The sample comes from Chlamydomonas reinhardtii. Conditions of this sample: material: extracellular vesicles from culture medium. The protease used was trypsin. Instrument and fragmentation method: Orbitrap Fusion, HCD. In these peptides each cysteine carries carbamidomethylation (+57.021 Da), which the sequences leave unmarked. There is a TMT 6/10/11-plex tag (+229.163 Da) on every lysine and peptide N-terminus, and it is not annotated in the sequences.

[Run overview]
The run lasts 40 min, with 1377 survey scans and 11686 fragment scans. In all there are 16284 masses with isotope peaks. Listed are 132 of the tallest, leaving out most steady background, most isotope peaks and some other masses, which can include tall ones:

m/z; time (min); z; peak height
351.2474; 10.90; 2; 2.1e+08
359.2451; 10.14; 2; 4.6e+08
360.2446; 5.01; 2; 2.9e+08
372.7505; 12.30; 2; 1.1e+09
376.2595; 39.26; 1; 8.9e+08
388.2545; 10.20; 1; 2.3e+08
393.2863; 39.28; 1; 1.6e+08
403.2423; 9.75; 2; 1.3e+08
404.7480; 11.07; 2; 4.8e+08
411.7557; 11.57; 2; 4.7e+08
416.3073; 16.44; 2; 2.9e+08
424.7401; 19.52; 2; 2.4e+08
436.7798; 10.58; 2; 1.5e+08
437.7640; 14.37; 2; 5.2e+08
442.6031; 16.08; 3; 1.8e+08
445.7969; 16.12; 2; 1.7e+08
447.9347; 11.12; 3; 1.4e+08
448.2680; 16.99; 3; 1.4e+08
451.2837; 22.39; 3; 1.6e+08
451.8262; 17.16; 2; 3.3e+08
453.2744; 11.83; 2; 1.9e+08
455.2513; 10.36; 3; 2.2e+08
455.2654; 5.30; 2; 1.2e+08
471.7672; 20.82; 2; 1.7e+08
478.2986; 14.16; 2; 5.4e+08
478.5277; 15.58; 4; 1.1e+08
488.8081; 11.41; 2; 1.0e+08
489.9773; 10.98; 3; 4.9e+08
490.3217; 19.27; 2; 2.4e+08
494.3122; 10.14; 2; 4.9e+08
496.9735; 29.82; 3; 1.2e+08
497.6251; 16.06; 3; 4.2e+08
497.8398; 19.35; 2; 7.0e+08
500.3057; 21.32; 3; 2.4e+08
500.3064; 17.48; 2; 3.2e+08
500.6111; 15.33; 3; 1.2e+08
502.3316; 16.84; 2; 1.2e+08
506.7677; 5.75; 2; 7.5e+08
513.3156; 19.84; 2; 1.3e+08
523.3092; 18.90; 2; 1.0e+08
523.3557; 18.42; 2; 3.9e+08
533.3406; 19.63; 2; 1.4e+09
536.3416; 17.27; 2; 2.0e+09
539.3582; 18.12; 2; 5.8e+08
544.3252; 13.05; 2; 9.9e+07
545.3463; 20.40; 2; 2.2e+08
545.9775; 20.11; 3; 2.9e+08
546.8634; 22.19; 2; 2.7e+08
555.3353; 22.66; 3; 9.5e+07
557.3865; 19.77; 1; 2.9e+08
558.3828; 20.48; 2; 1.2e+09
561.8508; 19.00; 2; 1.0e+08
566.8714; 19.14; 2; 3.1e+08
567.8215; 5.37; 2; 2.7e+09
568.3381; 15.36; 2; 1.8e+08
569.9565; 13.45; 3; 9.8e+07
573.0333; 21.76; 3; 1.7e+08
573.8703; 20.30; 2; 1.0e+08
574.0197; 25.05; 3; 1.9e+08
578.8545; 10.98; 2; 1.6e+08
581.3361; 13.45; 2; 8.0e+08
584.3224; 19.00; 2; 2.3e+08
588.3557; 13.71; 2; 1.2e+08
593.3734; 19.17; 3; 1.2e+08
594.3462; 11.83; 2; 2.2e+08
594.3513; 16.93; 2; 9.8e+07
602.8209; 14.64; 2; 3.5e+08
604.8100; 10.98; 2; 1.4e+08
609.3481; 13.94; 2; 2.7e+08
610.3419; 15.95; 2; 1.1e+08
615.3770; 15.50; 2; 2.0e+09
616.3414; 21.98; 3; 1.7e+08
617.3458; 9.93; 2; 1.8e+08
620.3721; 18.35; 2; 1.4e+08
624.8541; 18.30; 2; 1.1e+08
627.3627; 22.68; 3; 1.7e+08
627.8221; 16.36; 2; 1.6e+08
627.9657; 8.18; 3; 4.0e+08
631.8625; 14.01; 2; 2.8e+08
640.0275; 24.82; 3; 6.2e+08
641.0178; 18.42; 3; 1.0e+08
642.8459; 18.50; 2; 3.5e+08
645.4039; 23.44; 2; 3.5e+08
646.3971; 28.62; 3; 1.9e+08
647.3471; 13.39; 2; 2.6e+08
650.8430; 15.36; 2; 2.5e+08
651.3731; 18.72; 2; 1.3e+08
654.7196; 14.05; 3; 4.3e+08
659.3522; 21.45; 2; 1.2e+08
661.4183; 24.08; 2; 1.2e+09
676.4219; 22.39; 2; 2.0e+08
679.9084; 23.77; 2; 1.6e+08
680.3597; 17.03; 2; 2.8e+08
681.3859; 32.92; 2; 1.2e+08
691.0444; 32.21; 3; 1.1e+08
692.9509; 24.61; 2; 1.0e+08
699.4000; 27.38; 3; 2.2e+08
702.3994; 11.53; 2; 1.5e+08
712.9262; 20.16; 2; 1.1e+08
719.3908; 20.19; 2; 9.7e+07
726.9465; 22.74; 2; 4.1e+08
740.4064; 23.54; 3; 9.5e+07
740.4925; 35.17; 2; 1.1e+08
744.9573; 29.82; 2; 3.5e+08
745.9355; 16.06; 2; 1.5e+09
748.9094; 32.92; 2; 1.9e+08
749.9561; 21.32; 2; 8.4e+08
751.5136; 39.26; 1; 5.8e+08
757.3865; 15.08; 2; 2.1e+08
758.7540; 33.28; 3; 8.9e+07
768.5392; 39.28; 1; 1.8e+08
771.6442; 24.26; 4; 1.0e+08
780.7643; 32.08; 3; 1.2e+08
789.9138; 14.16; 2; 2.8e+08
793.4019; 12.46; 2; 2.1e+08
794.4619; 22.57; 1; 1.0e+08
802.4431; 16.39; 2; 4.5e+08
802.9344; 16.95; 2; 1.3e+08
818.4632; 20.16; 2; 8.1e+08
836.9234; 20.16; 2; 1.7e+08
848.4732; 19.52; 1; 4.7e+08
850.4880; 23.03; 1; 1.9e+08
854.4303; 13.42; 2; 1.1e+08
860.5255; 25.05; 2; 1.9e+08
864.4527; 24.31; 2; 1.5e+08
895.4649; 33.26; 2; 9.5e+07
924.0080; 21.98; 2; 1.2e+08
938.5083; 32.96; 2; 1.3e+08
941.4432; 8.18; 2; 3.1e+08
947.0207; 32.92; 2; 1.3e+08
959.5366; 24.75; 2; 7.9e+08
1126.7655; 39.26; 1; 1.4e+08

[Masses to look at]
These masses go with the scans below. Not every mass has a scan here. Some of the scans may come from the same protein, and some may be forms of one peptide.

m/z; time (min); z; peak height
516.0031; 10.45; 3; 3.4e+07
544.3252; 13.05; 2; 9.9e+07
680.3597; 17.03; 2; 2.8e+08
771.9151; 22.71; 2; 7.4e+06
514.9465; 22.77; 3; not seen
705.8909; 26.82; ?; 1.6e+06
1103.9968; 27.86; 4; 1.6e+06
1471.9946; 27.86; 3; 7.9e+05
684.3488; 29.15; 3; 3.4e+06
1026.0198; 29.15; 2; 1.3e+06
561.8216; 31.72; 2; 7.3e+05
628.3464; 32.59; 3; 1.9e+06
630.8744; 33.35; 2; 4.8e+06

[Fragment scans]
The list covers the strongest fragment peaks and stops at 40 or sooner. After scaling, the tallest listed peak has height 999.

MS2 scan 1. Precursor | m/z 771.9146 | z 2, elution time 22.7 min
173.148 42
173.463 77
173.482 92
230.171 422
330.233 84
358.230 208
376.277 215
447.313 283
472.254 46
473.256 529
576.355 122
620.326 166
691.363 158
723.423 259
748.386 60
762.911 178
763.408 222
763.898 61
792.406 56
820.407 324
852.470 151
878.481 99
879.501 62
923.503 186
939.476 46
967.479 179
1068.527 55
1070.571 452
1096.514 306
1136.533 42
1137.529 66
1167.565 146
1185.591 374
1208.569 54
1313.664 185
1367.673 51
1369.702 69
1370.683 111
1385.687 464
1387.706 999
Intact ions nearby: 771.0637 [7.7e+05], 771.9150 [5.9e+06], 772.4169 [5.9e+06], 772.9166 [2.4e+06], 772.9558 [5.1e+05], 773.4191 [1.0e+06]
Ions assigned:
| m/z | ion |
|---|---|
| 376.277 | y1 +K |
| 447.313 | y2 +A |
| 576.355 | y3 +E |
| 723.423 | y4 +F |
| 852.470 | y5 +E |
| 923.503 | y6 +A |
| 1070.571 | y7 +F |
| 1185.591 | y8 +D |
| 358.230 | b1 +Q |
| 473.256 | b2 +D |
| 620.326 | b3 +F |
| 691.363 | b4 +A |
| 820.407 | b5 +E |
| 967.479 | b6 +F |
| 1096.514 | b7 +E |
| 1167.565 | b8 +A |
| 330.233 | a1 |
| 792.406 | a5 |
| 939.476 | a6 |
| 1068.527 | a7 |
| 762.911 | prec-18^2+ |
| 763.408 | prec-17^2+ |
| 230.171 | tag ion |
Top candidate: QDFAEFEAK
Assignment confidence: almost certain

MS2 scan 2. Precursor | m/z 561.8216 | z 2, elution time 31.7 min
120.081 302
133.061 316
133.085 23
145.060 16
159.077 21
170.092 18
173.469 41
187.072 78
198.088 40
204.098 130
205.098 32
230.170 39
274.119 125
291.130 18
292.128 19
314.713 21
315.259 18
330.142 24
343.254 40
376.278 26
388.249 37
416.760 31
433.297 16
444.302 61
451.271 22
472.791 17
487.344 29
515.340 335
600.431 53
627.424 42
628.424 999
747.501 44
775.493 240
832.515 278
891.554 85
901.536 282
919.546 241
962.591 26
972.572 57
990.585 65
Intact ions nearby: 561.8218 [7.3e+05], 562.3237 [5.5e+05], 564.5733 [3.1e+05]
Ions assigned:
| m/z | ion |
|---|---|
| 133.061 | y1 +N |
| 204.098 | y2 +A |
| 291.130 | y3 +S |
| 343.254 | b1 +L |
| 444.302 | b2 +T |
| 515.340 | b3 +A |
| 628.424 | b4 +L |
| 775.493 | b5 +F |
| 832.515 | b6 +G |
| 919.546 | b7 +S |
| 990.585 | b8 +A |
| 187.072 | y2-17 |
| 330.142 | y4-18 |
| 901.536 | b7-18 |
| 972.572 | b8-18 |
| 315.259 | a1 |
| 487.344 | a3 |
| 600.431 | a4 |
| 747.501 | a5 |
| 891.554 | a7 |
| 962.591 | a8 |
| 145.060 | int(GS) |
| 159.077 | int(SA) |
| 205.098 | int(FG) |
| 274.119 | int(FGS-18) |
| 292.128 | int(FGS) |
| 120.081 | F immonium |
| 230.170 | tag ion |
Top candidate: LTALFGSAN
Assignment confidence: almost certain

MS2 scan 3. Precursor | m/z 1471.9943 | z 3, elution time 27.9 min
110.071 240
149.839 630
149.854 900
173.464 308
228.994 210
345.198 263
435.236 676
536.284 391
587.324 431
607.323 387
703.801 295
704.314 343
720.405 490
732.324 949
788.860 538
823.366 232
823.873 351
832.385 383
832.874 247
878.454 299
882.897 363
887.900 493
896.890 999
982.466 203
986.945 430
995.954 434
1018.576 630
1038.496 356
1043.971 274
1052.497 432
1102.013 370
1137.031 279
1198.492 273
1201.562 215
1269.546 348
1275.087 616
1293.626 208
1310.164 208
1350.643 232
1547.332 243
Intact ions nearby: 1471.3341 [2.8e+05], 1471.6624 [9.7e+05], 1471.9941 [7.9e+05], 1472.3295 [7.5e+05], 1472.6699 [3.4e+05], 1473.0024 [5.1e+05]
Ions assigned:
| m/z | ion |
|---|---|
| 435.236 | y3 +PYR |
| 536.284 | y4 +T |
| 607.323 | y5 +A |
| 720.405 | y6 +L |
| 1018.576 | y9 +ANI |
| 1293.626 | y11 +CD |
| 1350.643 | y12 +G |
| 345.198 | b1 +D |
| 587.324 | b3 +LE |
| 878.454 | b5 +YQ |
| 1038.496 | b6 +C |
| 1198.492 | b7 +C |
| 1269.546 | b8 +A |
| 703.801 | b9^2+ +H |
| 732.324 | b10^2+ +G |
| 788.860 | b11^2+ +L |
| 832.385 | b12^2+ +S |
| 896.890 | b13^2+ +E |
| 995.954 | b15^2+ +PT |
| 1052.497 | b16^2+ +L |
| 1102.013 | b17^2+ +V |
| 823.366 | b12-18^2+ |
| 823.873 | b12-17^2+ |
| 887.900 | b13-18^2+ |
| 986.945 | b15-18^2+ |
| 1043.971 | b16-17^2+ |
| 1137.031 | b18-17^2+ |
| 1201.562 | b19-17^2+ |
| 110.071 | H immonium |
Top candidate: DLEYQCCAHGLSEPTLVSEEPEQ[+0.9840]CGCDANILATPYR selected as M+1
Assignment confidence: more likely than not
Could also be: DLEYQCCAHGLSEPTLVSEEPEQCGCDANILATPYR selected as M+2 (less likely)
Deamidation and a 13C precursor both add about 1 Da.

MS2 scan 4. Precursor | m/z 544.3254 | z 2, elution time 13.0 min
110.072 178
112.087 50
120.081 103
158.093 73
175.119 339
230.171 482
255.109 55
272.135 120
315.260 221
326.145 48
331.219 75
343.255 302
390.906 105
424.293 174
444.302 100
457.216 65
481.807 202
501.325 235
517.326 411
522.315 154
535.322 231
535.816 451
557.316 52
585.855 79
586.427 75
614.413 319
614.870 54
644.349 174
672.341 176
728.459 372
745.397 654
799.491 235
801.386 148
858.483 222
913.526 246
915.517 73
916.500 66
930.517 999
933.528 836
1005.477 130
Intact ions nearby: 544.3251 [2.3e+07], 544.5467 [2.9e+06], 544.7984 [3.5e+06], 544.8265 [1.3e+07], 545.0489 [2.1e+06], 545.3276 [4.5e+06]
Ions assigned:
| m/z | ion |
|---|---|
| 175.119 | y1 +R |
| 644.349 | y6 |
| 745.397 | y7 +T |
| 343.255 | b1 +I |
| 444.302 | b2 +T |
| 501.325 | b3 +G |
| 614.413 | b4 +L |
| 728.459 | b5 +N |
| 799.491 | b6 +A |
| 913.526 | b7 +N |
| 158.093 | y1-17 |
| 272.135 | y2-17 |
| 457.216 | y4-17 |
| 315.260 | a1 |
| 535.322 | prec-18^2+ |
| 535.816 | prec-17^2+ |
| 112.087 | R-17 immonium |
| 230.171 | tag ion |
Top candidate: ITGLNANR
Assignment confidence: almost certain

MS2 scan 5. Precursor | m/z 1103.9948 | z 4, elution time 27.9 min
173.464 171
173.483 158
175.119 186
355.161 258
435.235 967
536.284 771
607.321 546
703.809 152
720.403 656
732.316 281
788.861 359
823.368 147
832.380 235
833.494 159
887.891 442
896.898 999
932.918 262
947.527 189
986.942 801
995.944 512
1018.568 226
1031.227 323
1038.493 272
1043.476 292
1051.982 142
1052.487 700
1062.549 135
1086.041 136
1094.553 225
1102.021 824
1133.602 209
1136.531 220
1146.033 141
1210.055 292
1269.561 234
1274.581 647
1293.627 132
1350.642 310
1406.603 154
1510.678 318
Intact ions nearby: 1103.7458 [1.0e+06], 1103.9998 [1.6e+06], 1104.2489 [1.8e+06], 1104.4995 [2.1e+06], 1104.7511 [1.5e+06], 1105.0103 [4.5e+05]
Ions assigned:
| m/z | ion |
|---|---|
| 175.119 | y1 +R |
| 435.235 | y3 +PY |
| 536.284 | y4 +T |
| 607.321 | y5 +A |
| 720.403 | y6 +L |
| 833.494 | y7 +I |
| 947.527 | y8 +N |
| 1018.568 | y9 +A |
| 1133.602 | y10 +D |
| 1293.627 | y11 +C |
| 1350.642 | y12 +G |
| 1510.678 | y13 +C |
| 932.918 | y16^2+ +PEQ |
| 1269.561 | b8 |
| 1406.603 | b9 +H |
| 703.809 | b9^2+ |
| 732.316 | b10^2+ +G |
| 788.861 | b11^2+ +L |
| 832.380 | b12^2+ +S |
| 896.898 | b13^2+ +E |
| 995.944 | b15^2+ +PT |
| 1052.487 | b16^2+ +L |
| 1102.021 | b17^2+ +V |
| 1210.055 | b19^2+ +SE |
| 1274.581 | b20^2+ +E |
| 823.368 | b12-18^2+ |
| 887.891 | b13-18^2+ |
| 986.942 | b15-18^2+ |
| 1043.476 | b16-18^2+ |
| 1136.531 | b18-18^2+ |
| 355.161 | int(PEQ) |
Top candidate: DLEYQCCAHGLSEPTLVSEEPEQCGCDANILATPYR selected as M+1
Assignment confidence: more likely than not
Could also be: DLEYQCCAHGLSEPTLVSEEPEQ[+0.9840]CGCDANILATPYR (less likely)
Deamidation and a 13C precursor both add about 1 Da.

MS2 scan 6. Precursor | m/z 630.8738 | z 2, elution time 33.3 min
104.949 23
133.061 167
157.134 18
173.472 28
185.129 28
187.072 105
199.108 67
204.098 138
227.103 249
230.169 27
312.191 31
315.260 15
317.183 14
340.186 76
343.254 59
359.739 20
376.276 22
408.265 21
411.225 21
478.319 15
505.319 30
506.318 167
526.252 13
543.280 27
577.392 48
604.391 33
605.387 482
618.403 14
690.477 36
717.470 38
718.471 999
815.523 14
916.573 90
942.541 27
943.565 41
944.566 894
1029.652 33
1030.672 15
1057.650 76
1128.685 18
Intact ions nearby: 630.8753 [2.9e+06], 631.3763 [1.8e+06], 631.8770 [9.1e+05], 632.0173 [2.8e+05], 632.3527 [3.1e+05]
Ions assigned:
| m/z | ion |
|---|---|
| 133.061 | y1 +N |
| 204.098 | y2 +A |
| 317.183 | y3 +I |
| 543.280 | y5 +PE |
| 343.254 | b1 +L |
| 506.318 | b2 +Y |
| 605.387 | b3 +V |
| 718.471 | b4 +L |
| 815.523 | b5 +P |
| 944.566 | b6 +E |
| 1057.650 | b7 +I |
| 1128.685 | b8 +A |
| 187.072 | y2-17 |
| 526.252 | y5-17 |
| 315.260 | a1 |
| 478.319 | a2 |
| 577.392 | a3 |
| 690.477 | a4 |
| 916.573 | a6 |
| 1029.652 | a7 |
| 157.134 | int(IA-28) |
| 185.129 | int(IA) |
| 199.108 | int(PE-28) |
| 227.103 | int(PE) |
| 340.186 | int(LPE) |
| 411.225 | int(PEIA) |
| 230.169 | tag ion |
Top candidate: LYVLPEIAN
Assignment confidence: almost certain

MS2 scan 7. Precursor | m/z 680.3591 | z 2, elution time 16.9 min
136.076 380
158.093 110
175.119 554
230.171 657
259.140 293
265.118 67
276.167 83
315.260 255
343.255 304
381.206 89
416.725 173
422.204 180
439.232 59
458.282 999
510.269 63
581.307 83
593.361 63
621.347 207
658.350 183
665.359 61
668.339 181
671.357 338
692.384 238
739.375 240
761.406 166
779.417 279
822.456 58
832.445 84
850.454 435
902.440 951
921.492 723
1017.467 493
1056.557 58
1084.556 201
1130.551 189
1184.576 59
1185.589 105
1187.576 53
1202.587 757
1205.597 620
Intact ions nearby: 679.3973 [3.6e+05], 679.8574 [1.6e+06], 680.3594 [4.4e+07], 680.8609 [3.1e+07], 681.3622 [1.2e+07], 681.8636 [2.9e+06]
Ions assigned:
| m/z | ion |
|---|---|
| 175.119 | y1 +R |
| 276.167 | y2 +T |
| 439.232 | y3 +Y |
| 510.269 | y4 +A |
| 581.307 | y5 +A |
| 668.339 | y6 +S |
| 739.375 | y7 +A |
| 902.440 | y8 +Y |
| 1017.467 | y9 +D |
| 343.255 | b1 +L |
| 458.282 | b2 +D |
| 621.347 | b3 +Y |
| 692.384 | b4 +A |
| 779.417 | b5 +S |
| 850.454 | b6 +A |
| 921.492 | b7 +A |
| 1084.556 | b8 +Y |
| 158.093 | y1-17 |
| 259.140 | y2-17 |
| 422.204 | y3-17 |
| 761.406 | b5-18 |
| 832.445 | b6-18 |
| 315.260 | a1 |
| 822.456 | a6 |
| 1056.557 | a8 |
| 671.357 | prec-18^2+ |
| 265.118 | int(YT) |
| 136.076 | Y immonium |
| 230.171 | tag ion |
Top candidate: LDYASAAYTR
Assignment confidence: almost certain

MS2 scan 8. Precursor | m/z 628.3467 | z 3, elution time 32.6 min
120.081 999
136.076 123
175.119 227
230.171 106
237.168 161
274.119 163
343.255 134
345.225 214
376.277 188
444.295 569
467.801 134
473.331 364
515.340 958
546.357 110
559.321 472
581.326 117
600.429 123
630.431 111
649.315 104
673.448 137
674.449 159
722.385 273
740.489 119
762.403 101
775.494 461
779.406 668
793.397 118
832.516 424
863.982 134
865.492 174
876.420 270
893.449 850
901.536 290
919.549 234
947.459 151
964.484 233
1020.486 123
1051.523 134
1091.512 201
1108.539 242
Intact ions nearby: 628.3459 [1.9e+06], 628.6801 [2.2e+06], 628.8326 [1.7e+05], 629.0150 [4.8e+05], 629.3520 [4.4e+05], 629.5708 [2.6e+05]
Relative to scan 2, this peptide measures about 760.39 Da heavier. Shared peaks include that scan's b1, b3, b5, b6 and b7. Moved by the same mass: scan 2's y1 to 893.449 (y8 here), y2 to 964.484 (y9 here), y3 to 1051.523 (y10 here).
Ions assigned:
| m/z | ion |
|---|---|
| 175.119 | y1 +R |
| 345.225 | y3 +AV |
| 559.321 | y5 +DV |
| 722.385 | y6 +Y |
| 779.406 | y7 +G |
| 893.449 | y8 +N |
| 964.484 | y9 +A |
| 1051.523 | y10 +S |
| 1108.539 | y11 +G |
| 343.255 | b1 +L |
| 515.340 | b3 +TA |
| 775.494 | b5 +LF |
| 832.516 | b6 +G |
| 919.549 | b7 +S |
| 876.420 | y8-17 |
| 947.459 | y9-17 |
| 1091.512 | y11-17 |
| 901.536 | b7-18 |
| 120.081 | F immonium |
| 136.076 | Y immonium |
| 230.171 | tag ion |
Top candidate: LTALFGSANGYDVAVR
Assignment confidence: almost certain

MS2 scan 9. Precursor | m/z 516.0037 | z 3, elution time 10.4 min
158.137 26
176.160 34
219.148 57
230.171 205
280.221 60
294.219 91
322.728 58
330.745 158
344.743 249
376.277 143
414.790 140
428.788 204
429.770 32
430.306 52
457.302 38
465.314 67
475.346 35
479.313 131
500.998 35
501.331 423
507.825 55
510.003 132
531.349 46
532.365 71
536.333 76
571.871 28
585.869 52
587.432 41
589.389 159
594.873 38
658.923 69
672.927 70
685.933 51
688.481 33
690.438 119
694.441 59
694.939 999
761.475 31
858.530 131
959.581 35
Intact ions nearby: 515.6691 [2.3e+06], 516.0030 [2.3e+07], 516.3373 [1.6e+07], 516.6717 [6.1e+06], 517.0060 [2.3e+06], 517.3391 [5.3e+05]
Ions assigned:
| m/z | ion |
|---|---|
| 376.277 | y1 +K |
| 475.346 | y2 +V |
| 532.365 | y3 +G |
| 589.389 | y4 +G |
| 690.438 | y5 +T |
| 761.475 | y6 +A |
| 858.530 | y7 +P |
| 429.770 | y7^2+ |
| 959.581 | y8 +T |
| 587.432 | b1 +K |
| 294.219 | b1^2+ |
| 688.481 | b2 +T |
| 344.743 | b2^2+ |
| 428.788 | b4^2+ +PA |
| 479.313 | b5^2+ +T |
| 507.825 | b6^2+ +G |
| 536.333 | b7^2+ +G |
| 585.869 | b8^2+ +V |
| 510.003 | prec-18^3+ |
| 230.171 | tag ion |
Top candidate: KTPATGGVK
Assignment confidence: almost certain

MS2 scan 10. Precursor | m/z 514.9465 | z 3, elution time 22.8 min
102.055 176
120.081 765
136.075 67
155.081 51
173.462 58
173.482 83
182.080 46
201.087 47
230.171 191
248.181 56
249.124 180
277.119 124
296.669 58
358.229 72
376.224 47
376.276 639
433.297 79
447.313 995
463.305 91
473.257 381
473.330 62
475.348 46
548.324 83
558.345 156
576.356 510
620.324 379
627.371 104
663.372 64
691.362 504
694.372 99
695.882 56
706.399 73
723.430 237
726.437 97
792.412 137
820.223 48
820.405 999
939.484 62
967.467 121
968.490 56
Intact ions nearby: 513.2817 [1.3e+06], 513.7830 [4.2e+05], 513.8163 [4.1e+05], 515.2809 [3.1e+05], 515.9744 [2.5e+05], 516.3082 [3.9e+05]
The same neutral mass as scan 1, at another charge and at about the same time. Recurring here: scan 1's b3, b4, b5, b6, y1, y2, y3 and y4.
Ions assigned:
| m/z | ion |
|---|---|
| 376.276 | y1 +K |
| 447.313 | y2 +A |
| 576.356 | y3 +E |
| 723.430 | y4 +F |
| 358.229 | b1 +Q |
| 473.257 | b2 +D |
| 620.324 | b3 +F |
| 691.362 | b4 +A |
| 820.405 | b5 +E |
| 967.467 | b6 +F |
| 558.345 | y3-18 |
| 706.399 | y4-17 |
| 792.412 | a5 |
| 939.484 | a6 |
| 201.087 | int(AE) |
| 249.124 | int(EF-28) |
| 277.119 | int(EF) |
| 102.055 | E immonium |
| 120.081 | F immonium |
| 230.171 | tag ion |
Top candidate: QDFAEFEAK
Assignment confidence: almost certain

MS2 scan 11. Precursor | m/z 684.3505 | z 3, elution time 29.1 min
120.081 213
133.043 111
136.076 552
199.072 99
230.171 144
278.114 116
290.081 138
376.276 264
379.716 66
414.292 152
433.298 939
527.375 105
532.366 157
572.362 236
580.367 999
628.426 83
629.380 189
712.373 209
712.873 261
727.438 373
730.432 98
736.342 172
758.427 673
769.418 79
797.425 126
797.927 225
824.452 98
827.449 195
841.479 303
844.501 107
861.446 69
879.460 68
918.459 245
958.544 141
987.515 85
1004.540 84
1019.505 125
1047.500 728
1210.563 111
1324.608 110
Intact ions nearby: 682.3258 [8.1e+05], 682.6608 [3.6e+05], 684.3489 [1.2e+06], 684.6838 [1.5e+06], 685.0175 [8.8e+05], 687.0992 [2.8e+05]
Ions assigned:
| m/z | ion |
|---|---|
| 376.276 | y1 +K |
| 433.298 | y2 +G |
| 580.367 | y3 +F |
| 727.438 | y4 +F |
| 841.479 | y5 +N |
| 1004.540 | y6 +Y |
| 414.292 | b2 +AL |
| 572.362 | b4 +GT |
| 629.380 | b5 +G |
| 758.427 | b6 +E |
| 918.459 | b7 +C |
| 1047.500 | b8 +E |
| 1210.563 | b9 +Y |
| 1324.608 | b10 +N |
| 824.452 | y5-17 |
| 987.515 | y6-17 |
| 730.432 | a6 |
| 1019.505 | a8 |
| 278.114 | int(YN) |
| 290.081 | int(EC) |
| 120.081 | F immonium |
| 133.043 | C(cam) immonium |
| 136.076 | Y immonium |
| 230.171 | tag ion |
Top candidate: ALGTGECEYNFFGK
Assignment confidence: almost certain

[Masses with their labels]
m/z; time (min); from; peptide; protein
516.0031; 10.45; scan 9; KTPATGGVK; ch3-IV (or a close relative)
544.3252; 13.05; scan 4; ITGLNANR; Pherophorin domain-containing protein (A0A2K3CP83)
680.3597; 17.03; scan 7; LDYASAAYTR; Pherophorin domain-containing protein (A0A2K3CP83)
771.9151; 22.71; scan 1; QDFAEFEAK; IFT81
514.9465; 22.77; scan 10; QDFAEFEAK; IFT81
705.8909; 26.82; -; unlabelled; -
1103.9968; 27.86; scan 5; DLEYQCCAHGLSEPTLVSEEPEQCGCDANILATPYR selected as M+1 (uncertain); Pherophorin domain-containing protein (A0A2K3CP83)
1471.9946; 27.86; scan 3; DLEYQCCAHGLSEPTLVSEEPEQ[+0.9840]CGCDANILATPYR selected as M+1 (uncertain); Pherophorin domain-containing protein (A0A2K3CP83)
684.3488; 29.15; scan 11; ALGTGECEYNFFGK; Pherophorin domain-containing protein (A0A2K3CP83)
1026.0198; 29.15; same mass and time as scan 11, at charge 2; ALGTGECEYNFFGK; Pherophorin domain-containing protein (A0A2K3CP83)
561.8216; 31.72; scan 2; LTALFGSAN; Pherophorin domain-containing protein (A0A2K3CP83)
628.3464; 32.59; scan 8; LTALFGSANGYDVAVR; Pherophorin domain-containing protein (A0A2K3CP83)
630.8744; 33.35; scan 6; LYVLPEIAN; Pherophorin domain-containing protein (A0A2K3CP83)

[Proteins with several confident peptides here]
- Scans 2, 3, 4, 5, 6, 7, 8 and 11: 7 peptides of Pherophorin domain-containing protein (CHLRE_17g705500v5, A0A2K3CP83). These scans cover residues 149-156, 629-637, 702-715, 720-765 and 830-845 of its 889 residues.